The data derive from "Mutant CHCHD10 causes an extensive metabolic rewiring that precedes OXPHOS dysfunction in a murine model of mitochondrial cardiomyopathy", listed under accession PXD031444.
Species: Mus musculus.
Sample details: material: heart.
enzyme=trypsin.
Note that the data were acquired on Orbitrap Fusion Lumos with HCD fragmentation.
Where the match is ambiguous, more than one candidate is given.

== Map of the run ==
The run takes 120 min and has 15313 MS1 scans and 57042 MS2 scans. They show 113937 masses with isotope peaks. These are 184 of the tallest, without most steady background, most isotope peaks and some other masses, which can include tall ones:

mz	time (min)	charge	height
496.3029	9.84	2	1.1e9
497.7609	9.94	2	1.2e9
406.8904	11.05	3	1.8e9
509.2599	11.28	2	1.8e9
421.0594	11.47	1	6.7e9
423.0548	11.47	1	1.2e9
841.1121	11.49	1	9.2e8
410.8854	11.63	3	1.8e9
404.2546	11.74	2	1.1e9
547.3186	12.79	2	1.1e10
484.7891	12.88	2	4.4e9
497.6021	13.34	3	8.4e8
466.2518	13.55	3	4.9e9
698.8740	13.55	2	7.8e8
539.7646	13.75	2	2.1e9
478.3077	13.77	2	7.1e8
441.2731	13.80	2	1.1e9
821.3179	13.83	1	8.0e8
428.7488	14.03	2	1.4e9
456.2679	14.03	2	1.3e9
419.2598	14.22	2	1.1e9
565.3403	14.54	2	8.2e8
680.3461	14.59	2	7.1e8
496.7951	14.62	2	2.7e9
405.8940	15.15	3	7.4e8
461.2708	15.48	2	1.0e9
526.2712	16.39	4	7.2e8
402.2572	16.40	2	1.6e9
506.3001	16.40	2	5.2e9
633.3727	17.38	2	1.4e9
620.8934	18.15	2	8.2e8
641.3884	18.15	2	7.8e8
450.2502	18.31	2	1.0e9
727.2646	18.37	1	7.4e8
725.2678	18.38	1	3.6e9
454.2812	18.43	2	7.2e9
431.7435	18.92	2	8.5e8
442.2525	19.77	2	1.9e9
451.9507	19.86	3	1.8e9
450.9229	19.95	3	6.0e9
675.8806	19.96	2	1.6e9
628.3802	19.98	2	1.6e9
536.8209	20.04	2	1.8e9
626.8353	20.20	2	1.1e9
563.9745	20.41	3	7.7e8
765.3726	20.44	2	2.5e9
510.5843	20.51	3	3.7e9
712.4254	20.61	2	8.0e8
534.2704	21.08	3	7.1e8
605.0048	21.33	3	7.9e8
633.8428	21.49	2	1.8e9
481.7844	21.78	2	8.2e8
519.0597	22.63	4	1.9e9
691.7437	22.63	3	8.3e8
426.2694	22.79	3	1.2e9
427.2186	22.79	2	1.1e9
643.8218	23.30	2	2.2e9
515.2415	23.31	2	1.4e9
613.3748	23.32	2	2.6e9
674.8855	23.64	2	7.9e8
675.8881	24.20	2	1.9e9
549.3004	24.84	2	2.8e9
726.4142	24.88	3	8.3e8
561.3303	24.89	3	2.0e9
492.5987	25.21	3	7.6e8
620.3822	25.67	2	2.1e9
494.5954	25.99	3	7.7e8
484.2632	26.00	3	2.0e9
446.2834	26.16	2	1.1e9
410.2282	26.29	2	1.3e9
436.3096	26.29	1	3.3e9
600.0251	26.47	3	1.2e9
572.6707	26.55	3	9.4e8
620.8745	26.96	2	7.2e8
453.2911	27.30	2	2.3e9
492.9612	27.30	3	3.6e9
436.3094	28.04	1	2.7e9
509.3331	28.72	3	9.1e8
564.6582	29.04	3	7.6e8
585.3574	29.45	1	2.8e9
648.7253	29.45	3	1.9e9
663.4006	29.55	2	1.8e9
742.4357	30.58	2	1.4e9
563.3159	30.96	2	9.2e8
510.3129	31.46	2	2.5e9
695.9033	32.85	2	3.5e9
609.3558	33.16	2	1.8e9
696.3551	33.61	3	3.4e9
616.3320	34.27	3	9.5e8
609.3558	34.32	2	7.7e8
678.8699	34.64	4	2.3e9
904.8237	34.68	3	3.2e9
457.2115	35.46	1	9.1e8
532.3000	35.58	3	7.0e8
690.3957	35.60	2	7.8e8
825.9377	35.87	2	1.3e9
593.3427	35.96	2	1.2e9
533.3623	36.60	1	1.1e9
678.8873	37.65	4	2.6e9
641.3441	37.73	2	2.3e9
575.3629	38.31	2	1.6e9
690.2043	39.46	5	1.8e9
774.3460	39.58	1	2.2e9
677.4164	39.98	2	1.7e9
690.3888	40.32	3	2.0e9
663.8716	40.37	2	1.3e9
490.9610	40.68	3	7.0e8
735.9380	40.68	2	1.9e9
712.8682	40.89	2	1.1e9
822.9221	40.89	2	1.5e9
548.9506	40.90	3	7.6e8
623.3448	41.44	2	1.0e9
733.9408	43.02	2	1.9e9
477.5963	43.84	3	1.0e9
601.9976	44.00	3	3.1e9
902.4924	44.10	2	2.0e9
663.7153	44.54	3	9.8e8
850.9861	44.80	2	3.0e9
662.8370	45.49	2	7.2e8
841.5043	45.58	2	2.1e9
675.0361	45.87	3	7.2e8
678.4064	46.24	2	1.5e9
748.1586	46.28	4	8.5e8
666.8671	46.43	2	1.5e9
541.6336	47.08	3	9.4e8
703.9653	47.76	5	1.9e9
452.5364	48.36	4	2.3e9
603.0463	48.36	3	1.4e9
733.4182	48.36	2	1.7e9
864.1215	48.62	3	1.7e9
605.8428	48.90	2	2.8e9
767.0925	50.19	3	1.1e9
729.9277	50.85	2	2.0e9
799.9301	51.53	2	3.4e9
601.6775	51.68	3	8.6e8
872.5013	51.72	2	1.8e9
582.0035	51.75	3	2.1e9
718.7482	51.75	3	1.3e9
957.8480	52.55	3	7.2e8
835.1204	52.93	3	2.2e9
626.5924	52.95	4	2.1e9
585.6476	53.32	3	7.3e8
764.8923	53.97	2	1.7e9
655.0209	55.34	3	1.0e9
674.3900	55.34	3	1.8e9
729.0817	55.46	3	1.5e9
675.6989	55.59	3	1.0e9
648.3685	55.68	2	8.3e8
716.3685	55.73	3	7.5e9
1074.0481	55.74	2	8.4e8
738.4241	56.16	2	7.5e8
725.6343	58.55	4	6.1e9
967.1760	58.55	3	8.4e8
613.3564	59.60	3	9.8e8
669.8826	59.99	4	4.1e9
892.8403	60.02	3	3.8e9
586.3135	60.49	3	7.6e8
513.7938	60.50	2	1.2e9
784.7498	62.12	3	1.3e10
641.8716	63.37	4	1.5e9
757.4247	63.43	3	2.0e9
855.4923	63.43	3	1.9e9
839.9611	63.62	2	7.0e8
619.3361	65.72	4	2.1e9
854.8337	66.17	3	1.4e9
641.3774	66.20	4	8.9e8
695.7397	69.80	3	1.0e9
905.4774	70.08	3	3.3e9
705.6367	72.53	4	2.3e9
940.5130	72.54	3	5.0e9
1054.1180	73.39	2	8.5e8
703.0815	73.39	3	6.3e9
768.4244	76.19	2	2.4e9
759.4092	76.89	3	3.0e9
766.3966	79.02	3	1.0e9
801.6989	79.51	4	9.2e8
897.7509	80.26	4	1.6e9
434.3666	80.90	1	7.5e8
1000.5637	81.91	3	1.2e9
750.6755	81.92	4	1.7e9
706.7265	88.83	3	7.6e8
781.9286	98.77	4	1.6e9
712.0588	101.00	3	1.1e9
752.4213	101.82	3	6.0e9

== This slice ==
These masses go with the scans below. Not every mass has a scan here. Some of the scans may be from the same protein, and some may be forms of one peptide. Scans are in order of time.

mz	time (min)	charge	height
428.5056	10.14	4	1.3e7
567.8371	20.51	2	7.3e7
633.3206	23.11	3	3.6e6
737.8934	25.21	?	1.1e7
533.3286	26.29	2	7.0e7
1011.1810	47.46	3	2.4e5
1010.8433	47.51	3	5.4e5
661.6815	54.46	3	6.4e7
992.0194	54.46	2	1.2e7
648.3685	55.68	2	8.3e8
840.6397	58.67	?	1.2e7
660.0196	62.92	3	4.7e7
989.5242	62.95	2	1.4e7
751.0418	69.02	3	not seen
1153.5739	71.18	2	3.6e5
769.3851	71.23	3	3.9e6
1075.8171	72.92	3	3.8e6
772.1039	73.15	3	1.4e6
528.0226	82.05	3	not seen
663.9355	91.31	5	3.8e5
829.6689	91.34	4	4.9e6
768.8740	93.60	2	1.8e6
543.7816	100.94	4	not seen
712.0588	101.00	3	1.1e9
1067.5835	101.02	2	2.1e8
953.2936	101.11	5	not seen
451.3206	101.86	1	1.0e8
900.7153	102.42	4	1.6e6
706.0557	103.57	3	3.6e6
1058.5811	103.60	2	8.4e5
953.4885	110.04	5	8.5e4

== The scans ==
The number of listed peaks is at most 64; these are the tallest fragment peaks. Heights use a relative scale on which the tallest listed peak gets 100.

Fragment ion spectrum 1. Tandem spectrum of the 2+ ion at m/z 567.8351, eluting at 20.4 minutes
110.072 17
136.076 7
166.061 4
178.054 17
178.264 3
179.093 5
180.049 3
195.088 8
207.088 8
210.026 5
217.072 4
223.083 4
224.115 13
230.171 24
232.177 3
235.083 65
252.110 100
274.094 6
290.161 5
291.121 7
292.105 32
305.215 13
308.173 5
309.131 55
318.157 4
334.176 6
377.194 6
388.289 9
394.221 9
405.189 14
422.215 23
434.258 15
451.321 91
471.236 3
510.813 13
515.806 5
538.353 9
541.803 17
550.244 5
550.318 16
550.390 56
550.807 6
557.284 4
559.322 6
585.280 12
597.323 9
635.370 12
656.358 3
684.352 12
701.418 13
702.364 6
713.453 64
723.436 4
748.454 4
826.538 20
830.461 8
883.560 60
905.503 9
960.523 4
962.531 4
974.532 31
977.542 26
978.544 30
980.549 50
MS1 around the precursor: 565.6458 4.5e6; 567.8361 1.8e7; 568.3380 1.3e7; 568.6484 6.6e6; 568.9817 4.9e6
Peaks accounted for: 451.321 -> y1+ +K[TMTpro], 550.390 -> y2+ +V, 713.453 -> y3+ +Y, 826.538 -> y4+ +L, 883.560 -> y5+ +G, 510.813 -> y6++ +H, 252.110 -> b2+ +NH, 309.131 -> b3+ +G, 422.215 -> b4+ +L, 585.280 -> b5+ +Y, 684.352 -> b6+ +V, 235.083 -> b2-NH3+, 291.121 -> b3-H2O+, 292.105 -> b3-NH3+, 405.189 -> b4-NH3+, 224.115 -> a2+, 394.221 -> a4+, 557.284 -> a5+, 656.358 -> a6+, 559.322 -> precursor-NH3++, 195.088 -> HG internal, 308.173 -> HGL internal, 334.176 -> GLY internal, 471.236 -> HGLY internal, 110.072 -> imm. H, 136.076 -> imm. Y, 305.215 -> tag ion
Top candidate: NHGLYVK[TMTpro] (high)
From: Neutral alpha-glucosidase AB (Ganab, Q8BHN3)

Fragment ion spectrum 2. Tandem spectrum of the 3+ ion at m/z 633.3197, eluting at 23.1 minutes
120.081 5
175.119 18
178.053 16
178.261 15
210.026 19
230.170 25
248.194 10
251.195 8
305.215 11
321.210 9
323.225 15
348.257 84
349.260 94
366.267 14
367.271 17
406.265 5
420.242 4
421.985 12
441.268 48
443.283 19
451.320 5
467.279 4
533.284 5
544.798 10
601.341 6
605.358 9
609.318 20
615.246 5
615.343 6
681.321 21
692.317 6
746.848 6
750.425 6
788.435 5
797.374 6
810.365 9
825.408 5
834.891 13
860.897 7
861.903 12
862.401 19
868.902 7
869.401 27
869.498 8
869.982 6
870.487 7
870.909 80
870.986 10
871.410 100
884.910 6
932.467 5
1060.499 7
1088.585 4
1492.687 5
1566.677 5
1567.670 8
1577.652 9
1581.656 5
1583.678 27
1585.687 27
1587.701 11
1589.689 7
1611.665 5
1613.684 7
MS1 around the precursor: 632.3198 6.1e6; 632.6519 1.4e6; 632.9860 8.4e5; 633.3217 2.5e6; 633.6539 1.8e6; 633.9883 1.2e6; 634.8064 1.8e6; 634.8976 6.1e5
Peaks accounted for: 175.119 -> y1+ +R, 1088.585 -> y6+, 544.798 -> y6++, 609.318 -> y7++ +E, 1492.687 -> y9+ +C[Carbamidomethyl]D, 746.848 -> y9++, 406.265 -> b1+ +[TMTpro]-T, 681.321 -> b3+ +C[Carbamidomethyl]D, 810.365 -> b4+ +E, 750.425 -> y3-NH3+, 120.081 -> imm. F, 305.215 -> tag ion
Top candidate: [TMTpro]-TC[Carbamidomethyl]DESSFC[Carbamidomethyl]K[TMTpro]R (fairly high)
From: Neutral alpha-glucosidase AB (Ganab, Q8BHN3)

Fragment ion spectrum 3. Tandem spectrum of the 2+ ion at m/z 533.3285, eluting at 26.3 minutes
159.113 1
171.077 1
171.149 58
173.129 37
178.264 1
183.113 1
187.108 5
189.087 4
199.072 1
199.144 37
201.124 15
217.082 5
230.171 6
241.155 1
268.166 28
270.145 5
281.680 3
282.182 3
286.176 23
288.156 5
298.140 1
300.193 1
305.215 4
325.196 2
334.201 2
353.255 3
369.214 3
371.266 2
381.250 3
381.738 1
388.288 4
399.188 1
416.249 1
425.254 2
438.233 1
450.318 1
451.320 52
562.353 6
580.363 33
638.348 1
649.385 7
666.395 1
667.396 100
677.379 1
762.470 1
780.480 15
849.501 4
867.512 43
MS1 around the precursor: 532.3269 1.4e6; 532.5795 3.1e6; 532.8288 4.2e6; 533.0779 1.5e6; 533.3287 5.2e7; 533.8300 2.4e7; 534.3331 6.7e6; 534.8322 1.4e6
Peaks accounted for: 451.320 -> y1+ +K[TMTpro], 580.363 -> y2+ +E, 667.396 -> y3+ +S, 780.480 -> y4+ +L, 867.512 -> y5+ +S, 199.144 -> b2+ +VV, 286.176 -> b3+ +S, 562.353 -> y2-H2O+, 649.385 -> y3-H2O+, 762.470 -> y4-H2O+, 381.738 -> y4-H2O++, 849.501 -> y5-H2O+, 425.254 -> y5-H2O++, 268.166 -> b3-H2O+, 381.250 -> b4-H2O+, 171.149 -> a2+, 159.113 -> VS-CO internal, 173.129 -> SL-CO internal, 183.113 -> SL-H2O internal, 187.108 -> VS internal, 189.087 -> SE-CO internal, 199.072 -> SE-H2O internal, 201.124 -> SL internal, 217.082 -> SE internal, 270.145 -> SLS-H2O internal, 282.182 -> VSL-H2O internal, 288.156 -> SLS internal, 300.193 -> VSL internal, 305.215 -> tag ion
Top candidate: VVSLSEK[TMTpro] (high)
From: Calsequestrin-2 (Casq2, O09161)

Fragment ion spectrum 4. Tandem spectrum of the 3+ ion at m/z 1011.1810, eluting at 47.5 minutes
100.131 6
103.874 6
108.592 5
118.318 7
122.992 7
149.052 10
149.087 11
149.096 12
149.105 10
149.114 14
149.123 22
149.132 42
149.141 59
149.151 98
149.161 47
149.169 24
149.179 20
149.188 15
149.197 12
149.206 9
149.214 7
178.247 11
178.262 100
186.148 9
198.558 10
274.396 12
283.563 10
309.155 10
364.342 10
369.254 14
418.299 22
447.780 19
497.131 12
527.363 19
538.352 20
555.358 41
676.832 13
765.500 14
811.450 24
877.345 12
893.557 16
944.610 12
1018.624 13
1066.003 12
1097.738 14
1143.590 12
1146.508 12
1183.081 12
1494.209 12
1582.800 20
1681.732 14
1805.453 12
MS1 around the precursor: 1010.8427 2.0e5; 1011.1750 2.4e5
Peaks accounted for: 538.352 -> y2+ +SK[TMTpro], 811.450 -> y5+ +GSE, 676.832 -> y10++, 418.299 -> b1+ +[TMTpro]-I, 555.358 -> b2+ +H, 765.500 -> b4+ +PL, 893.557 -> b5+ +Q, 527.363 -> a2+
Top candidate: [TMTpro]-IHPLQIDQC[Carbamidomethyl]GDPPNNTDGSESK[TMTpro] with an M+1 precursor (medium)
From: Trafficking protein particle complex 8 (Trappc8, A0A286YCX6), if the peptide is right

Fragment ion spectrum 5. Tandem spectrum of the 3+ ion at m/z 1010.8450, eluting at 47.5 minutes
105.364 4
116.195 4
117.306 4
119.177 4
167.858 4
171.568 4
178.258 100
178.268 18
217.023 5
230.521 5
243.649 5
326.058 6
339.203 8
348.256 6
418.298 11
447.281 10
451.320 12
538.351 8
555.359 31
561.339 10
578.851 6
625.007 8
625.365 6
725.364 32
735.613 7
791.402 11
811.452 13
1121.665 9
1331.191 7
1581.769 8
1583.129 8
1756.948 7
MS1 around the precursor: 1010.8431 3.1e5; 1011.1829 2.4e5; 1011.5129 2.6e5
Peaks accounted for: 451.320 -> y1+ +K[TMTpro], 538.351 -> y2+ +S, 811.452 -> y5+ +GSE, 725.364 -> y11++, 418.298 -> b1+ +[TMTpro]-I, 555.359 -> b2+ +H, 447.281 -> b5++ +PLQ, 1121.665 -> b7+ +ID, 561.339 -> b7++, 625.365 -> b8++ +Q, 791.402 -> b11++ +C[Carbamidomethyl]GD, 339.203 -> PLQ internal
Top candidate: [TMTpro]-IHPLQIDQC[Carbamidomethyl]GDPPNNTDGSESK[TMTpro] (fairly high)
From: Trafficking protein particle complex 8 (Trappc8, A0A286YCX6)

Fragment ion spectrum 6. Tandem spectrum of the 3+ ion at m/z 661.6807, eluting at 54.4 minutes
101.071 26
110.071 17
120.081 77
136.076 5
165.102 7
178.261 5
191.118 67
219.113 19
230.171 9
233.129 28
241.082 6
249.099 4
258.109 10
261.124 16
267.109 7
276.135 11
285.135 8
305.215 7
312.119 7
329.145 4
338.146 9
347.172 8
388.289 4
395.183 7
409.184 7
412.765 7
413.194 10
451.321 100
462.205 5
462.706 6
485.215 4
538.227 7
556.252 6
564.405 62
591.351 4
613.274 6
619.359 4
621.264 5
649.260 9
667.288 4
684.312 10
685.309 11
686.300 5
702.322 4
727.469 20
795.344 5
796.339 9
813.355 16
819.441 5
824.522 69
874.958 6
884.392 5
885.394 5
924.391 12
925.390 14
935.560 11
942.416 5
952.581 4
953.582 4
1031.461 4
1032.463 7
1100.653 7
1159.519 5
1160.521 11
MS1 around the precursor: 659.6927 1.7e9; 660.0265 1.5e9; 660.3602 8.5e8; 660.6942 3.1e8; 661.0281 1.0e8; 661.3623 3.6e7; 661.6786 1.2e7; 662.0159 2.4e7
Peaks accounted for: 451.321 -> y1+ +K[TMTpro], 564.405 -> y2+ +I, 727.469 -> y3+ +Y, 824.522 -> y4+ +P, 412.765 -> y4++, 952.581 -> y5+ +Q, 219.113 -> b2+ +AF, 347.172 -> b3+ +Q, 884.392 -> b8+, 1031.461 -> b9+ +F, 1159.519 -> b10+ +Q, 935.560 -> y5-NH3+, 191.118 -> a2+, 233.129 -> PY-CO internal, 249.099 -> EH-H2O internal, 258.109 -> QE internal, 261.124 -> PY internal, 267.109 -> EH internal, 276.135 -> FQ internal, 285.135 -> HF internal, 329.145 -> QEA internal, 338.146 -> AEH internal, 409.184 -> AAEH internal, 413.194 -> HFQ internal, 485.215 -> AEHF internal, 101.071 -> imm. Q, 110.071 -> imm. H, 120.081 -> imm. F, 136.076 -> imm. Y, 305.215 -> tag ion, 885.394 -> b8+ iso1, 953.582 -> y5+ iso1
Top candidate: AFQEAAEHFQPYIK[TMTpro] (high)
From: Calsequestrin-2 (Casq2, O09161)

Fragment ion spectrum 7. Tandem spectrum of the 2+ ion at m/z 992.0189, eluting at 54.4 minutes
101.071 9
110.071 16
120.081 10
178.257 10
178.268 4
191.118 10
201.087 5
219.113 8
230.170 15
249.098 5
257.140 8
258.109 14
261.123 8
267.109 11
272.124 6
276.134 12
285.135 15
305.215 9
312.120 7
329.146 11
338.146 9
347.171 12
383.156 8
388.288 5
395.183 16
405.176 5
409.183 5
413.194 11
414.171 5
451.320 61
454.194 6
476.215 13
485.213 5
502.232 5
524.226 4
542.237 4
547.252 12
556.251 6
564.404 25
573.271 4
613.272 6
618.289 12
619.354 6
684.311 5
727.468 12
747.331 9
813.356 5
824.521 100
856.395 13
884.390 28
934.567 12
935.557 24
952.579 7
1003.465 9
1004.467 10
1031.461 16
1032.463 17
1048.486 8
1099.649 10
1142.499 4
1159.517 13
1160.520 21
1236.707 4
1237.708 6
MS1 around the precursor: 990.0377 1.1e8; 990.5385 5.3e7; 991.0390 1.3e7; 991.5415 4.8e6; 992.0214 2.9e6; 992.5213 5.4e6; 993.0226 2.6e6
Same neutral mass as scan 6, in a different charge state and at about the same time. Shared peaks include that scan's b8+, b9+, b10+, y1+, y2+, y3+, y4+ and y5+.
Peaks accounted for: 451.320 -> y1+ +K[TMTpro], 564.404 -> y2+ +I, 727.468 -> y3+ +Y, 824.521 -> y4+ +P, 952.579 -> y5+ +Q, 1099.649 -> y6+ +F, 1236.707 -> y7+ +H, 219.113 -> b2+ +AF, 347.171 -> b3+ +Q, 476.215 -> b4+ +E, 547.252 -> b5+ +A, 618.289 -> b6+ +A, 747.331 -> b7+ +E, 884.390 -> b8+ +H, 1031.461 -> b9+ +F, 1159.517 -> b10+ +Q, 935.557 -> y5-NH3+, 1142.499 -> b10-NH3+, 191.118 -> a2+, 856.395 -> a8+, 1003.465 -> a9+, 201.087 -> EA internal, 249.098 -> EH-H2O internal, 257.140 -> HF-CO internal, 258.109 -> QE internal, 261.123 -> PY internal, 267.109 -> EH internal, 272.124 -> EAA internal, 276.134 -> FQ internal, 285.135 -> HF internal, 329.146 -> QEA internal, 338.146 -> AEH internal, 405.176 -> FQE internal, 409.183 -> AAEH internal, 413.194 -> HFQ internal, 485.213 -> AEHF internal, 542.237 -> EHFQ internal, 101.071 -> imm. Q, 110.071 -> imm. H, 120.081 -> imm. F, 305.215 -> tag ion, 1004.467 -> a9+ iso1, 1032.463 -> b9+ iso1, 1237.708 -> y7+ iso1
Top candidate: AFQEAAEHFQPYIK[TMTpro] (high)
From: Calsequestrin-2 (Casq2, O09161)

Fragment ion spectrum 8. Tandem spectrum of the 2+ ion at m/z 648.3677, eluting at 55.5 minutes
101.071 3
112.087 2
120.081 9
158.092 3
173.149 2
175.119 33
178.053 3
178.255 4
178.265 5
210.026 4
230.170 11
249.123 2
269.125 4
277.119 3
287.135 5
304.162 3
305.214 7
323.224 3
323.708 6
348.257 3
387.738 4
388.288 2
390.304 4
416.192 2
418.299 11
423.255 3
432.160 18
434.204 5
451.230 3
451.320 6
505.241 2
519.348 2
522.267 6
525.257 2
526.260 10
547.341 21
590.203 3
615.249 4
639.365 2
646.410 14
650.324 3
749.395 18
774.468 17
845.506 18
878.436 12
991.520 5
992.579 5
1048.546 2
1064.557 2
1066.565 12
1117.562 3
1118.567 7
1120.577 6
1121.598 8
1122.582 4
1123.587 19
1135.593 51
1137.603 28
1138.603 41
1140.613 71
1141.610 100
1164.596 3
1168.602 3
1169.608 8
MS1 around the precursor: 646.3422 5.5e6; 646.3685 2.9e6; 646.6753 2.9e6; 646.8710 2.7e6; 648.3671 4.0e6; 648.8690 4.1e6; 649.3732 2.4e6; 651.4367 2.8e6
Peaks accounted for: 175.119 -> y1+ +R, 304.162 -> y2+ +E, 451.230 -> y3+ +F, 522.267 -> y4+ +A, 650.324 -> y5+ +Q, 749.395 -> y6+ +V, 878.436 -> y7+ +E, 418.299 -> b1+ +[TMTpro]-L, 547.341 -> b2+ +E, 646.410 -> b3+ +V, 774.468 -> b4+ +Q, 845.506 -> b5+ +A, 992.579 -> b6+ +F, 158.092 -> y1-NH3+, 287.135 -> y2-NH3+, 434.204 -> y3-NH3+, 505.241 -> y4-NH3+, 390.304 -> a1+, 519.348 -> a2+, 639.365 -> precursor-H2O++, 101.071 -> imm. Q, 112.087 -> imm. R-NH3, 120.081 -> imm. F, 305.214 -> tag ion
Top candidate: [TMTpro]-LEVQAFER (high)
From: Calsequestrin-2 (Casq2, O09161)

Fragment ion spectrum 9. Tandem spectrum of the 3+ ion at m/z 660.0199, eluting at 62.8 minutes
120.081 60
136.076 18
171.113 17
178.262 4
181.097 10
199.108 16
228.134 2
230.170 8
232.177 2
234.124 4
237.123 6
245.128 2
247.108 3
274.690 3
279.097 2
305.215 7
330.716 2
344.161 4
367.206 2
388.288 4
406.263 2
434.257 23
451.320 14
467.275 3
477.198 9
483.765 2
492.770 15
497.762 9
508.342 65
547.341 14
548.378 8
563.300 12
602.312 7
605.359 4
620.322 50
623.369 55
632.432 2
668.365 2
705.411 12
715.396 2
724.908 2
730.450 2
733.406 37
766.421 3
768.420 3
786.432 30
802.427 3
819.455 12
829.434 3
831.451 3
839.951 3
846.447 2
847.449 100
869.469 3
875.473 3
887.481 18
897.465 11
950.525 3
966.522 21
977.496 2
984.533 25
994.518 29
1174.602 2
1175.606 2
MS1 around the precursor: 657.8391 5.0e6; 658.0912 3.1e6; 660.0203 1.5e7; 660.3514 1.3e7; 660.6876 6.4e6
Peaks accounted for: 451.320 -> y1+ +K[TMTpro], 508.342 -> y2+ +G, 623.369 -> y3+ +D, 786.432 -> y4+ +Y, 887.481 -> y5+ +T, 984.533 -> y6+ +P, 492.770 -> y6++, 434.257 -> b1+ +[TMTpro]-E, 563.300 -> b2+ +E, 620.322 -> b3+ +G, 733.406 -> b4+ +L, 847.449 -> b5+ +N, 994.518 -> b6+ +F, 605.359 -> y3-H2O+, 768.420 -> y4-H2O+, 869.469 -> y5-H2O+, 966.522 -> y6-H2O+, 483.765 -> y6-H2O++, 602.312 -> b3-H2O+, 715.396 -> b4-H2O+, 829.434 -> b5-H2O+, 977.496 -> b6-NH3+, 1174.602 -> b8-H2O+, 406.263 -> a1+, 705.411 -> a4+, 819.455 -> a5+, 171.113 -> GL internal, 181.097 -> PT-H2O internal, 199.108 -> PT internal, 228.134 -> LN internal, 245.128 -> FP internal, 279.097 -> YD internal, 477.198 -> PTYD internal, 120.081 -> imm. F, 136.076 -> imm. Y, 305.215 -> tag ion, 1175.606 -> b8-H2O+ iso1
Top candidate: [TMTpro]-EEGLNFPTYDGK[TMTpro] (high)
From: Calsequestrin-2 (Casq2, O09161)

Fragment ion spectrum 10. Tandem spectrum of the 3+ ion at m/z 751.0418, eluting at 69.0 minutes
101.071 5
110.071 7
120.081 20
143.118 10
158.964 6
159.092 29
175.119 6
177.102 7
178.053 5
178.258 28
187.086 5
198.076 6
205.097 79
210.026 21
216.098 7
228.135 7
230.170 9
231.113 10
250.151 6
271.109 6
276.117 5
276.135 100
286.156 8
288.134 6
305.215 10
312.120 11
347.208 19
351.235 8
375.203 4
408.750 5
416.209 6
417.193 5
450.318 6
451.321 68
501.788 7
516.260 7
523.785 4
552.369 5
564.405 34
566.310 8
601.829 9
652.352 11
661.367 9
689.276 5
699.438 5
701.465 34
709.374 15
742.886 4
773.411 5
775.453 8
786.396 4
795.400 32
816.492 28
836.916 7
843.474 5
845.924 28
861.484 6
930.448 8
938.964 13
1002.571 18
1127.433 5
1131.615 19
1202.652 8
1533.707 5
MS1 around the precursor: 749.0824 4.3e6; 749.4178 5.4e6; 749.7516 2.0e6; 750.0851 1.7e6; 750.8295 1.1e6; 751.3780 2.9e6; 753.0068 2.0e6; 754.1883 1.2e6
Peaks accounted for: 451.321 -> y1+ +K[TMTpro], 564.405 -> y2+ +L, 701.465 -> y3+ +H, 351.235 -> y3++, 816.492 -> y4+ +D, 408.750 -> y4++, 1002.571 -> y5+ +W, 501.788 -> y5++, 1131.615 -> y6+ +E, 566.310 -> y6++, 1202.652 -> y7+ +A, 601.829 -> y7++, 652.352 -> y8++ +T, 709.374 -> y9++ +N, 795.400 -> y11++ +GD, 845.924 -> y12++ +T, 938.964 -> y13++ +W, 205.097 -> b2+ +FG, 276.135 -> b3+ +A, 375.203 -> b4+ +V, 786.396 -> y11-H2O++, 836.916 -> y12-H2O++, 930.448 -> y13-NH3++, 187.086 -> b2-H2O+, 177.102 -> a2+, 347.208 -> a4+, 216.098 -> NT internal, 228.135 -> GAV internal, 286.156 -> VW internal, 288.134 -> WT internal, 110.071 -> imm. H, 120.081 -> imm. F, 159.092 -> imm. W, 305.215 -> tag ion
Top candidate: FGAVWTGDNTAEWDHLK[TMTpro] (high)
From: Neutral alpha-glucosidase AB (Ganab, Q8BHN3)

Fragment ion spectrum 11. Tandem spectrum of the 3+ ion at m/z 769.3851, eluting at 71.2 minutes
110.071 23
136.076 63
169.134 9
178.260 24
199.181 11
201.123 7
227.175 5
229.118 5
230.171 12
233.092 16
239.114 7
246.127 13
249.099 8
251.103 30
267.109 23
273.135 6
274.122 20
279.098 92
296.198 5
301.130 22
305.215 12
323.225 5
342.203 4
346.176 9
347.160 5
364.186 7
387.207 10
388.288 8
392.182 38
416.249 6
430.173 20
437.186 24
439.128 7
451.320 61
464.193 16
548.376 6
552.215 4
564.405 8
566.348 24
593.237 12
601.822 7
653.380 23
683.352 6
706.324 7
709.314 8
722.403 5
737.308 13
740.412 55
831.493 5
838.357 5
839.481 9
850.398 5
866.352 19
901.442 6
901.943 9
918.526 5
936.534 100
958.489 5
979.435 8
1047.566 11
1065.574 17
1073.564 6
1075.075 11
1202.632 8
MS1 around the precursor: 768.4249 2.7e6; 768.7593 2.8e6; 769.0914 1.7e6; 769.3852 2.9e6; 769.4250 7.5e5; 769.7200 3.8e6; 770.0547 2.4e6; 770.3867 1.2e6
Peaks accounted for: 451.320 -> y1+ +K[TMTpro], 566.348 -> y2+ +D, 653.380 -> y3+ +S, 740.412 -> y4+ +S, 839.481 -> y5+ +V, 936.534 -> y6+ +P, 1065.574 -> y7+ +E, 1202.632 -> y8+ +H, 601.822 -> y8++, 683.352 -> y9++ +Y, 901.442 -> y12++ +C[Carbamidomethyl]LY, 279.098 -> b2+ +YD, 392.182 -> b3+ +L, 722.403 -> y4-H2O+, 918.526 -> y6-H2O+, 1047.566 -> y7-H2O+, 251.103 -> a2+, 364.186 -> a3+, 199.181 -> LL-CO internal, 201.123 -> DL-CO internal, 227.175 -> LL internal, 229.118 -> DL internal, 239.114 -> HE-CO internal, 246.127 -> LC[Carbamidomethyl]-CO internal, 249.099 -> HE-H2O internal, 267.109 -> HE internal, 273.135 -> YH-CO internal, 274.122 -> LC[Carbamidomethyl] internal, 301.130 -> YH internal, 342.203 -> DLL internal, 387.207 -> LLC[Carbamidomethyl] internal, 430.173 -> YHE internal, 437.186 -> C[Carbamidomethyl]LY internal, 464.193 -> YYH internal, 593.237 -> YYHE internal, 110.071 -> imm. H, 136.076 -> imm. Y, 305.215 -> tag ion, 901.943 -> y12++ iso1
Top candidate: YDLLC[Carbamidomethyl]LYYHEPVSSDK[TMTpro] (high)
From: Calsequestrin-2 (Casq2, O09161)

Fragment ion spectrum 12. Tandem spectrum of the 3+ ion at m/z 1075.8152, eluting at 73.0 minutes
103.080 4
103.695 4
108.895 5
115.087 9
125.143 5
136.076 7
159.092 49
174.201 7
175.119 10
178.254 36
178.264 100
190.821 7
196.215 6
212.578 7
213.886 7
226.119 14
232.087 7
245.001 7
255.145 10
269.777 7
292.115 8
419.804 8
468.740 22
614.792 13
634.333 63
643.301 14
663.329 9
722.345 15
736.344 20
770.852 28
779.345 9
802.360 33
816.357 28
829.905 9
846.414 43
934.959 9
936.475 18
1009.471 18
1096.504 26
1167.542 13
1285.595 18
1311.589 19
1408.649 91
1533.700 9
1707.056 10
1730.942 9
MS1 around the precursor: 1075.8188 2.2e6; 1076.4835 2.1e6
Peaks accounted for: 175.119 -> y1+ +R, 634.333 -> y5+, 846.414 -> y7+ +PD, 1009.471 -> y8+ +Y, 1096.504 -> y9+ +S, 1167.542 -> y10+ +A, 1311.589 -> y12+ +GS, 1408.649 -> y13+ +P, 936.475 -> b6+, 468.740 -> b6++, 614.792 -> b8++ +YE, 1285.595 -> b9+ +G, 643.301 -> b9++, 736.344 -> b10++ +W, 816.357 -> b11++ +C[Carbamidomethyl], 255.145 -> y2-NH3+, 136.076 -> imm. Y, 159.092 -> imm. W
Top candidate: [TMTpro]-TRDGSDYEGWC[Carbamidomethyl]WPGSASYPDFTNPR (high)
From: Neutral alpha-glucosidase AB (Ganab, Q8BHN3)

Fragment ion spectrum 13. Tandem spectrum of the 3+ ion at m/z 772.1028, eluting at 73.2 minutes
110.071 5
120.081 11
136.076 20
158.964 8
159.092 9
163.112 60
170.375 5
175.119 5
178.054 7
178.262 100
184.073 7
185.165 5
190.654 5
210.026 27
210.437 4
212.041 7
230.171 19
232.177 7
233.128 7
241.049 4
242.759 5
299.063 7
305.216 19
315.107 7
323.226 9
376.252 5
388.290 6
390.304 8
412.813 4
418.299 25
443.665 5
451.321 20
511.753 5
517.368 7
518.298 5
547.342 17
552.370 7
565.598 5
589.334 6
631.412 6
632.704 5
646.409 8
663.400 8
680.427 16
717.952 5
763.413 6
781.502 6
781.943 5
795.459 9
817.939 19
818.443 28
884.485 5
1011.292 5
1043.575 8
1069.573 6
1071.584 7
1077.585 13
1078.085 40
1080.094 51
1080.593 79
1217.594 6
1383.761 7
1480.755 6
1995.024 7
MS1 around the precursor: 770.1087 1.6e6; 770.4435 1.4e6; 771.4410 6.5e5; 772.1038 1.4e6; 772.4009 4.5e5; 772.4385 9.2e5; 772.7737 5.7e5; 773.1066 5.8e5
Relative to scan 8, the neutral mass is about 1018.57 Da heavier. Shared peaks include scan 8's b1+, b2+ and b3+.
Peaks accounted for: 451.321 -> y1+ +K[TMTpro], 552.370 -> y2+ +T, 680.427 -> y3+ +Q, 795.459 -> y4+ +D, 884.485 -> y12++, 418.299 -> b1+ +[TMTpro]-L, 547.342 -> b2+ +E, 646.409 -> b3+ +V, 817.939 -> b11++, 663.400 -> y3-NH3+, 390.304 -> a1+, 120.081 -> imm. F, 305.216 -> tag ion, 818.443 -> b11++ iso1
Top candidate: [TMTpro]-LEVQAFERIEDQTK[TMTpro] (high)
From: Calsequestrin-2 (Casq2, O09161)

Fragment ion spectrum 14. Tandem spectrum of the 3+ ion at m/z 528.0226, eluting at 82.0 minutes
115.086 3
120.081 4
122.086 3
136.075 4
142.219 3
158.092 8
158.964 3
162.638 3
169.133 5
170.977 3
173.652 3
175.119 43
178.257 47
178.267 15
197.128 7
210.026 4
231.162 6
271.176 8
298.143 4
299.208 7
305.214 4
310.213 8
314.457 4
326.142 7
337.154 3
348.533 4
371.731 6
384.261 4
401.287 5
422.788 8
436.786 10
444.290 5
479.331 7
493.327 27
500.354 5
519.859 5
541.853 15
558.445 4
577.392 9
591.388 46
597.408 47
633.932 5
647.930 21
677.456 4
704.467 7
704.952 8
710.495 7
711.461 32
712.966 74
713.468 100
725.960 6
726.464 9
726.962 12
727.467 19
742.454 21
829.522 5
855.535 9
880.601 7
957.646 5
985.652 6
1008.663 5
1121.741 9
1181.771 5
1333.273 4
Peaks accounted for: 175.119 -> y1+ +R, 401.287 -> y3+ +LL, 500.354 -> y4+ +V, 597.408 -> y5+ +P, 299.208 -> y5++, 710.495 -> y6+ +I, 880.601 -> y8+ +GL, 1008.663 -> y9+ +Q, 1121.741 -> y10+ +I, 231.162 -> b1++ +[TMTpro]-R, 436.786 -> b5++, 985.652 -> b6+ +I, 493.327 -> b6++, 541.853 -> b7++ +P, 1181.771 -> b8+ +V, 591.388 -> b8++, 647.930 -> b9++ +L, 704.467 -> b10++ +L, 158.092 -> y1-NH3+, 271.176 -> y2-NH3+, 384.261 -> y3-NH3+, 742.454 -> b4-NH3+, 371.731 -> b4-NH3++, 855.535 -> b5-NH3+, 169.133 -> PV-CO internal, 197.128 -> PV internal, 310.213 -> IPV internal, 305.214 -> tag ion
Top candidate: [TMTpro]-RIQGLIPVLLR (high)
From: Atypical kinase COQ8B, mitochondrial (Coq8b, Q566J8)

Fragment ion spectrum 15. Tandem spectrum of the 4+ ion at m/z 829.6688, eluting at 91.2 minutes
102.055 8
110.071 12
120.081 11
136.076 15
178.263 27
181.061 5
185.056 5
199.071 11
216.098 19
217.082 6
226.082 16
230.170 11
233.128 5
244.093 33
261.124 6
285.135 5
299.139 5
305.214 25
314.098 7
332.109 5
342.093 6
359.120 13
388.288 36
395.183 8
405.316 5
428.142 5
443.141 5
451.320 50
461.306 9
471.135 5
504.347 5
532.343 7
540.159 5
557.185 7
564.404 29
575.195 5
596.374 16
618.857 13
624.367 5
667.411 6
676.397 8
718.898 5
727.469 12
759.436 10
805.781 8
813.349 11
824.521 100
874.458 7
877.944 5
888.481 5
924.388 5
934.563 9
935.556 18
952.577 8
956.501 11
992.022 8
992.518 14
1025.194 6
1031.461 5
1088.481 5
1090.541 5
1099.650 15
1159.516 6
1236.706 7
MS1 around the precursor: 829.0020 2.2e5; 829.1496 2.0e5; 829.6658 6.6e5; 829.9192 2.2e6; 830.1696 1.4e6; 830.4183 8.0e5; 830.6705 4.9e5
Relative to scan 7, this peptide measures about 1332.62 Da heavier. Recurring here: that scan's y1+, y2+, y3+, y4+, y5+, y6+ and y7+.
Peaks accounted for: 451.320 -> y1+ +K[TMTpro], 564.404 -> y2+ +I, 727.469 -> y3+ +Y, 824.521 -> y4+ +P, 952.577 -> y5+ +Q, 1099.650 -> y6+ +F, 1236.706 -> y7+ +H, 618.857 -> y7++, 718.898 -> y9++ +AE, 956.501 -> y13++, 992.022 -> y14++ +A, 805.781 -> y15+++ +K[TMTpro], 244.093 -> b2+ +NE, 359.120 -> b3+ +D, 575.195 -> b5+ +SE, 935.556 -> y5-NH3+, 874.458 -> y12-NH3++, 226.082 -> b2-H2O+, 342.093 -> b3-NH3+, 428.142 -> b4-H2O+, 557.185 -> b5-H2O+, 216.098 -> a2+, 199.071 -> SE-H2O internal, 217.082 -> SE internal, 233.128 -> PY-CO internal, 261.124 -> PY internal, 285.135 -> HF internal, 314.098 -> EDS-H2O internal, 332.109 -> EDS internal, 504.347 -> K[TMTpro]A internal, 596.374 -> YK[TMTpro] internal, 667.411 -> YK[TMTpro]A internal, 759.436 -> YYK[TMTpro] internal, 888.481 -> EYYK[TMTpro] internal, 102.055 -> imm. E, 110.071 -> imm. H, 120.081 -> imm. F, 136.076 -> imm. Y, 305.214 -> tag ion, 992.518 -> y14++ iso1
Top candidate: NEDSEYYK[TMTpro]AFQEAAEHFQPYIK[TMTpro] (high)
From: Calsequestrin-2 (Casq2, O09161)

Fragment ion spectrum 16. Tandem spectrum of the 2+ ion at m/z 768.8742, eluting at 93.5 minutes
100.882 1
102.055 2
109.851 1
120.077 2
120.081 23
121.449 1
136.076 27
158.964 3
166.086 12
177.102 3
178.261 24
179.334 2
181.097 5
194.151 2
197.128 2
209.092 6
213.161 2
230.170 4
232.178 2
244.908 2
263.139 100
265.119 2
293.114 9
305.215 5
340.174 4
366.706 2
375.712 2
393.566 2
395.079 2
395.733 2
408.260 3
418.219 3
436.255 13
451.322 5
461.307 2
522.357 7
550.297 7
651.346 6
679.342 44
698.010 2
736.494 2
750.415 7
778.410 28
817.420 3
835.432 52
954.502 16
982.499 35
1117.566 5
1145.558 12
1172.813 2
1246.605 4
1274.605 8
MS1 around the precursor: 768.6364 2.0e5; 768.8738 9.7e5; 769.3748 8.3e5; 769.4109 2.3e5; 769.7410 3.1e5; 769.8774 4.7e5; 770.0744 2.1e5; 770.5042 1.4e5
Peaks accounted for: 166.086 -> y1+ +F, 263.139 -> y2+ +P, 436.255 -> b1+ +[TMTpro]-M, 550.297 -> b2+ +N, 679.342 -> b3+ +E, 778.410 -> b4+ +V, 835.432 -> b5+ +G, 982.499 -> b6+ +F, 1145.558 -> b7+ +Y, 1274.605 -> b8+ +E, 817.420 -> b5-H2O+, 408.260 -> a1+, 651.346 -> a3+, 750.415 -> a4+, 954.502 -> a6+, 1117.566 -> a7+, 1246.605 -> a8+, 265.119 -> YE-CO internal, 293.114 -> YE internal, 102.055 -> imm. E, 120.081 -> imm. F, 136.076 -> imm. Y, 305.215 -> tag ion
Top candidate: [TMTpro]-MNEVGFYEPF (high)
From: Calsequestrin-2 (Casq2, O09161)

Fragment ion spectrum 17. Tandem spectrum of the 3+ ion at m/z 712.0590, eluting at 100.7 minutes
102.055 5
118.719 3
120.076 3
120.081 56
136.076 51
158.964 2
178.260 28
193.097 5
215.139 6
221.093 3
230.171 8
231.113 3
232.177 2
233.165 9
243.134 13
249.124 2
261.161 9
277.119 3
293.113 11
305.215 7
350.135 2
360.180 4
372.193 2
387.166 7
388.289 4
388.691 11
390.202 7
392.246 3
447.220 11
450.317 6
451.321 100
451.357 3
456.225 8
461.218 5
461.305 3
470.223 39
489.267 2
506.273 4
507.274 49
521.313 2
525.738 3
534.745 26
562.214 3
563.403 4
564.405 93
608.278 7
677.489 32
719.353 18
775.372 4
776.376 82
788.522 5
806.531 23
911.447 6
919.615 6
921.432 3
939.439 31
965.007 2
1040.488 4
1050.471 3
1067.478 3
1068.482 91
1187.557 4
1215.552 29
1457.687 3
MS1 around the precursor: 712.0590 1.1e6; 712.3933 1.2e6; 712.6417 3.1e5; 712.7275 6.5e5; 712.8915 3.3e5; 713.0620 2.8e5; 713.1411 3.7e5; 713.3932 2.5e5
Peaks accounted for: 451.321 -> y1+ +K[TMTpro], 564.405 -> y2+ +L, 677.489 -> y3+ +I, 806.531 -> y4+ +E, 919.615 -> y5+ +L, 392.246 -> b1+ +[TMTpro]-S, 507.274 -> b2+ +D, 719.353 -> b4+ +PD, 776.376 -> b5+ +G, 939.439 -> b6+ +Y, 1068.482 -> b7+ +E, 1215.552 -> b8+ +F, 1457.687 -> b10+ +LE, 788.522 -> y4-H2O+, 489.267 -> b2-H2O+, 921.432 -> b6-H2O+, 1050.471 -> b7-H2O+, 911.447 -> a6+, 1040.488 -> a7+, 1187.557 -> a8+, 193.097 -> GY-CO internal, 215.139 -> LE-CO internal, 221.093 -> GY internal, 233.165 -> FL-CO internal, 243.134 -> LE internal, 249.124 -> EF-CO internal, 261.161 -> FL internal, 277.119 -> EF internal, 293.113 -> YE internal, 350.135 -> GYE internal, 372.193 -> EFL-H2O internal, 390.202 -> EFL internal, 562.214 -> PDGYE internal, 102.055 -> imm. E, 120.081 -> imm. F, 136.076 -> imm. Y, 305.215 -> tag ion
Top candidate: [TMTpro]-SDPDGYEFLEILK[TMTpro] (high)
From: Calsequestrin-2 (Casq2, O09161)

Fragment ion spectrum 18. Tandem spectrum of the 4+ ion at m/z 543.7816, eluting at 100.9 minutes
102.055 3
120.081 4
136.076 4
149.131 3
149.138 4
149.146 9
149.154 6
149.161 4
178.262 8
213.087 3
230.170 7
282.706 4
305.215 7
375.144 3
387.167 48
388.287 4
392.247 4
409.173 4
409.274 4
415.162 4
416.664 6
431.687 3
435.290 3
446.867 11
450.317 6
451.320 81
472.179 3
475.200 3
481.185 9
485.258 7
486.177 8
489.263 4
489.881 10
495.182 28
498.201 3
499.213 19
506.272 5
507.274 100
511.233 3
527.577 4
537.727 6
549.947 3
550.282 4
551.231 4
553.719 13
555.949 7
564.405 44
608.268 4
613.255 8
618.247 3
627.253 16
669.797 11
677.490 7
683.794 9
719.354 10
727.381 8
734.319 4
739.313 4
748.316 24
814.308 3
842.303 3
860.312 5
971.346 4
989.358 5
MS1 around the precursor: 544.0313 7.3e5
Peaks accounted for: -
Top candidate: none found

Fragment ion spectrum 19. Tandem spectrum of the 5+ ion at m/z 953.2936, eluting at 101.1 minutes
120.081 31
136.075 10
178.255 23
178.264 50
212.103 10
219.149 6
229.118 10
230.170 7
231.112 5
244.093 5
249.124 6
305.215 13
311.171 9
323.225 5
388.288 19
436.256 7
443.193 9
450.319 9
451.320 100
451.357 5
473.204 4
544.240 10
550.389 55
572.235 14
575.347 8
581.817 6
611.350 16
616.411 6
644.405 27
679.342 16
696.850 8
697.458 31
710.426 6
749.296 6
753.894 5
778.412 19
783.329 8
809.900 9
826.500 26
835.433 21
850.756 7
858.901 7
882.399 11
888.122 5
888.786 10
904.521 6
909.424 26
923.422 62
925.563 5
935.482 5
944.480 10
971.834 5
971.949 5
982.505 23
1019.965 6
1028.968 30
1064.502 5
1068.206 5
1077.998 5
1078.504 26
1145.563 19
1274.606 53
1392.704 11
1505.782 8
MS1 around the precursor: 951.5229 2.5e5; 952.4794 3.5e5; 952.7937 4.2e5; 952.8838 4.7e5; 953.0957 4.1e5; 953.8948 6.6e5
Relative to scan 16, this peptide measures about 3225.70 Da heavier. Recurring here: that scan's b1+, b3+, b4+, b5+, b6+, b7+ and b8+.
Peaks accounted for: 451.320 -> y1+ +K[TMTpro], 550.389 -> y2+ +V, 697.458 -> y3+ +F, 826.500 -> y4+ +E, 925.563 -> y5+ +V, 436.256 -> b1+ +[TMTpro]-M, 679.342 -> b3+ +NE, 778.412 -> b4+ +V, 835.433 -> b5+ +G, 982.505 -> b6+ +F, 1145.563 -> b7+ +Y, 1274.606 -> b8+ +E, 575.347 -> y7-H2O++, 212.103 -> PN internal, 229.118 -> EV internal, 244.093 -> NE internal, 311.171 -> PNV internal, 644.405 -> PNK[TMTpro] internal, 749.296 -> PYTEEE internal, 904.521 -> PNK[TMTpro]PY internal, 120.081 -> imm. F, 136.075 -> imm. Y, 305.215 -> tag ion
Top candidate: [TMTpro]-MNEVGFYEPFM[Oxidation]DEPNVIPNK[TMTpro]PYTEEELVEFVK[TMTpro] (fairly high)
From: Calsequestrin-2 (Casq2, O09161)

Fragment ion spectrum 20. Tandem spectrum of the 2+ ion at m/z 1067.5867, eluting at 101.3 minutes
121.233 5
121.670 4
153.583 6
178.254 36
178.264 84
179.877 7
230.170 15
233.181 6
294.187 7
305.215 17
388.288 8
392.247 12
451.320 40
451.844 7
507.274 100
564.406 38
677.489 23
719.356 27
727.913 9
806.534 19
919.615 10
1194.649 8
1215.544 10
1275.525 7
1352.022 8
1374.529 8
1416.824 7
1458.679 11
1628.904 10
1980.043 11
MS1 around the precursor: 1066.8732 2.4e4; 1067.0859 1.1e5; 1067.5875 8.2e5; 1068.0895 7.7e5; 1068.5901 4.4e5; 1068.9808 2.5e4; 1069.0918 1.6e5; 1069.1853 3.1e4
Same neutral mass as scan 17, at another charge. Shared peaks include that scan's b2+, b4+, b8+, y1+, y2+, y3+, y4+ and y5+.
Peaks accounted for: 451.320 -> y1+ +K[TMTpro], 564.406 -> y2+ +L, 677.489 -> y3+ +I, 806.534 -> y4+ +E, 919.615 -> y5+ +L, 392.247 -> b1+ +[TMTpro]-S, 507.274 -> b2+ +D, 719.356 -> b4+ +PD, 1215.544 -> b8+, 305.215 -> tag ion
Top candidate: [TMTpro]-SDPDGYEFLEILK[TMTpro] (high)
From: Calsequestrin-2 (Casq2, O09161)

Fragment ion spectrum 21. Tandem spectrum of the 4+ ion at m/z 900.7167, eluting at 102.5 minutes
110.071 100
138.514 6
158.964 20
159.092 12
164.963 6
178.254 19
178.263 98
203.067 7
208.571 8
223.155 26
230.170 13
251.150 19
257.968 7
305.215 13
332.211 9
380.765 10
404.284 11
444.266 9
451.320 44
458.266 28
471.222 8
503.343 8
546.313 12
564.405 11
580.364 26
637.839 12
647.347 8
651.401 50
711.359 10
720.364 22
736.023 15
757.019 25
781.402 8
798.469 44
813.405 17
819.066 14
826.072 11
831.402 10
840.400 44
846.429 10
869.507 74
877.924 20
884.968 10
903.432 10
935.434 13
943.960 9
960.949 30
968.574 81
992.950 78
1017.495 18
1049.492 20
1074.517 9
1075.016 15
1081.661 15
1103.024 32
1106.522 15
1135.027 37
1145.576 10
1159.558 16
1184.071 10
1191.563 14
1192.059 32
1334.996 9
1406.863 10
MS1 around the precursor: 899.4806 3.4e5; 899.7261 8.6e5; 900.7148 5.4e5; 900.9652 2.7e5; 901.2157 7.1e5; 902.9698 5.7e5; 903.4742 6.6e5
Peaks accounted for: 451.320 -> y1+ +K[TMTpro], 580.364 -> y2+ +E, 651.401 -> y3+ +A, 798.469 -> y4+ +F, 869.507 -> y5+ +A, 968.574 -> y6+ +V, 1081.661 -> y7+ +I, 458.266 -> b5++, 720.364 -> b9++, 813.405 -> b10++ +W, 877.924 -> b11++ +E, 935.434 -> b12++ +D, 992.950 -> b13++ +D, 1049.492 -> b14++ +L, 1106.522 -> b15++ +N, 1135.027 -> b16++ +G, 1191.563 -> b17++ +I, 840.400 -> b18+++ +H, 711.359 -> b9-H2O++, 223.155 -> IH-CO internal, 251.150 -> IH internal, 110.071 -> imm. H, 159.092 -> imm. W, 305.215 -> tag ion, 1192.059 -> b17++ iso1
Top candidate: [TMTpro]-LRPEDM[Oxidation]FETWEDDLNGIHIVAFAEK[TMTpro] (high)
From: Calsequestrin-2 (Casq2, O09161)

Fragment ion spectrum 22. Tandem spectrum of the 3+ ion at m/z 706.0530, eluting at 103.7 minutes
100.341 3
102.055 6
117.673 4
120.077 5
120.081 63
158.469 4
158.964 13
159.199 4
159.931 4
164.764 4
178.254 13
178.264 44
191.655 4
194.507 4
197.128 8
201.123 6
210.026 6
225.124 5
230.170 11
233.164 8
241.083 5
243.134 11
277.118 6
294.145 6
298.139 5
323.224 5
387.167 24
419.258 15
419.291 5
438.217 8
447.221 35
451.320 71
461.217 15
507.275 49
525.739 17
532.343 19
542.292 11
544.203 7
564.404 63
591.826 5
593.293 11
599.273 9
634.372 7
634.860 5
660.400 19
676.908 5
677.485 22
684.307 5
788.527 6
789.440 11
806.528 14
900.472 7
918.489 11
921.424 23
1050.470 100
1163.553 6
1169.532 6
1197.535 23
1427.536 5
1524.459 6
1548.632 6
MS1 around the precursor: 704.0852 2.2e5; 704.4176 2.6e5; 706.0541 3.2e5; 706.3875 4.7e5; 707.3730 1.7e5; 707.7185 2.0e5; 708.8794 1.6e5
Relative to scan 17, the neutral mass is about 18.02 Da lighter. The peaks in common include that scan's b2+, y1+, y2+, y3+ and y4+. Shifted by that mass: scan 17's b6+ to 921.424, b7+ to 1050.470, b8+ to 1197.535.
Peaks accounted for: 451.320 -> y1+ +K[TMTpro], 564.404 -> y2+ +L, 677.485 -> y3+ +I, 806.528 -> y4+ +E, 507.275 -> b2+ +[TMTpro]-SD, 921.424 -> b6+, 1050.470 -> b7+ +E, 1197.535 -> b8+ +F, 788.527 -> y4-H2O+, 225.124 -> LE-H2O internal, 243.134 -> LE internal, 277.118 -> EF internal, 544.203 -> PD[Dehydrated]GYE internal, 102.055 -> imm. E, 120.081 -> imm. F
Top candidate: [TMTpro]-SDPD[Dehydrated]GYEFLEILK[TMTpro] (fairly high)
From: Calsequestrin-2 (Casq2, O09161)

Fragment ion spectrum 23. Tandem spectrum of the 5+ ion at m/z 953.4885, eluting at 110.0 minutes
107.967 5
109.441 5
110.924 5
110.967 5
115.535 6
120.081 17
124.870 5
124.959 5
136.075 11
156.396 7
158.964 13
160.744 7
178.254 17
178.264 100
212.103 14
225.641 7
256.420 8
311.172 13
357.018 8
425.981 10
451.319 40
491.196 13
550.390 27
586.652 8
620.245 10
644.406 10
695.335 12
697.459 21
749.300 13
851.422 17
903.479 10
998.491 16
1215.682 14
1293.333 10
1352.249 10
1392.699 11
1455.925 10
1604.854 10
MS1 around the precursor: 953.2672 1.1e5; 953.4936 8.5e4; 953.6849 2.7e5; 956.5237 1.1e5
Peaks accounted for: 451.319 -> y1+ +K[TMTpro], 550.390 -> y2+ +V, 697.459 -> y3+ +F, 1215.682 -> y15++, 695.335 -> b3+ +[TMTpro]-M[Oxidation]NE, 851.422 -> b5+ +VG, 998.491 -> b6+ +F, 311.172 -> PNV internal, 491.196 -> PFMD internal, 644.406 -> PNK[TMTpro] internal, 749.300 -> PYTEEE internal, 120.081 -> imm. F, 136.075 -> imm. Y
Top candidate: [TMTpro]-M[Oxidation]NEVGFYEPFMDEPNVIPNK[TMTpro]PYTEEELVEFVK[TMTpro] with an M+1 precursor (very low) or [TMTpro]-M[Oxidation]NEVGFYEPFMDEPN[Deamidated]VIPNK[TMTpro]PYTEEELVEFVK[TMTpro] (very low)
A deamidated peptide is hard to tell from a heavier isotope of the unmodified one.
From: Calsequestrin-2 (Casq2, O09161), if the peptide is right

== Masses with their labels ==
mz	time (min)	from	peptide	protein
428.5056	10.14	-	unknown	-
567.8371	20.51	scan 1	NHGLYVK[TMTpro]	Ganab
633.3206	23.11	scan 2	[TMTpro]-TC[Carbamidomethyl]DESSFC[Carbamidomethyl]K[TMTpro]R	Ganab
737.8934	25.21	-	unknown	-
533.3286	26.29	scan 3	VVSLSEK[TMTpro]	Casq2
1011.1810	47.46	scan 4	[TMTpro]-IHPLQIDQC[Carbamidomethyl]GDPPNNTDGSESK[TMTpro] with an M+1 precursor (uncertain)	Trappc8, if the peptide is right
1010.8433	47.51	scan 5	[TMTpro]-IHPLQIDQC[Carbamidomethyl]GDPPNNTDGSESK[TMTpro]	Trappc8
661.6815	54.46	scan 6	AFQEAAEHFQPYIK[TMTpro]	Casq2
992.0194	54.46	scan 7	AFQEAAEHFQPYIK[TMTpro]	Casq2
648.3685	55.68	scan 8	[TMTpro]-LEVQAFER	Casq2
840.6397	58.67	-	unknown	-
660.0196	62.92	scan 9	[TMTpro]-EEGLNFPTYDGK[TMTpro]	Casq2
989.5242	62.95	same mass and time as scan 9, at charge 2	[TMTpro]-EEGLNFPTYDGK[TMTpro]	Casq2
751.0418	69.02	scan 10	FGAVWTGDNTAEWDHLK[TMTpro]	Ganab
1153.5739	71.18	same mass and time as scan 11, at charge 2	YDLLC[Carbamidomethyl]LYYHEPVSSDK[TMTpro]	Casq2
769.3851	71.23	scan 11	YDLLC[Carbamidomethyl]LYYHEPVSSDK[TMTpro]	Casq2
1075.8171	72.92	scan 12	[TMTpro]-TRDGSDYEGWC[Carbamidomethyl]WPGSASYPDFTNPR	Ganab
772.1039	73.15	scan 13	[TMTpro]-LEVQAFERIEDQTK[TMTpro]	Casq2
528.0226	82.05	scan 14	[TMTpro]-RIQGLIPVLLR	Coq8b
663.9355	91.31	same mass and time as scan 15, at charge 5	NEDSEYYK[TMTpro]AFQEAAEHFQPYIK[TMTpro]	Casq2
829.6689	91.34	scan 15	NEDSEYYK[TMTpro]AFQEAAEHFQPYIK[TMTpro]	Casq2
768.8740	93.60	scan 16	[TMTpro]-MNEVGFYEPF	Casq2
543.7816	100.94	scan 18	unknown	-
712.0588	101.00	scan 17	[TMTpro]-SDPDGYEFLEILK[TMTpro]	Casq2
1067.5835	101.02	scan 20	[TMTpro]-SDPDGYEFLEILK[TMTpro]	Casq2
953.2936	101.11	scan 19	[TMTpro]-MNEVGFYEPFM[Oxidation]DEPNVIPNK[TMTpro]PYTEEELVEFVK[TMTpro]	Casq2
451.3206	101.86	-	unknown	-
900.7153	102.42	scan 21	[TMTpro]-LRPEDM[Oxidation]FETWEDDLNGIHIVAFAEK[TMTpro]	Casq2
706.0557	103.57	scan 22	[TMTpro]-SDPD[Dehydrated]GYEFLEILK[TMTpro]	Casq2
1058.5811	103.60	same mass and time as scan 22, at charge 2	[TMTpro]-SDPD[Dehydrated]GYEFLEILK[TMTpro]	Casq2
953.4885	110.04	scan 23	[TMTpro]-M[Oxidation]NEVGFYEPFMDEPNVIPNK[TMTpro]PYTEEELVEFVK[TMTpro] with an M+1 precursor (only a guess)	Casq2, if the peptide is right

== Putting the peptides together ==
- Scans 1, 2, 10 and 12: 4 peptides of Neutral alpha-glucosidase AB (Ganab, Q8BHN3). These scans cover residues 40-49, 485-516 and 611-627 of its 944 residues.
- Scans 3, 6, 7, 8, 9, 11, 13, 15, 16, 17, 19, 20, 21 and 22: 11 peptides of Calsequestrin-2 (Casq2, O09161). These scans cover residues 20-31, 34-40, 49-64, 153-166, 173-194, 211-242 and 252-289 of its 415 residues. Scan 23 may belong here too.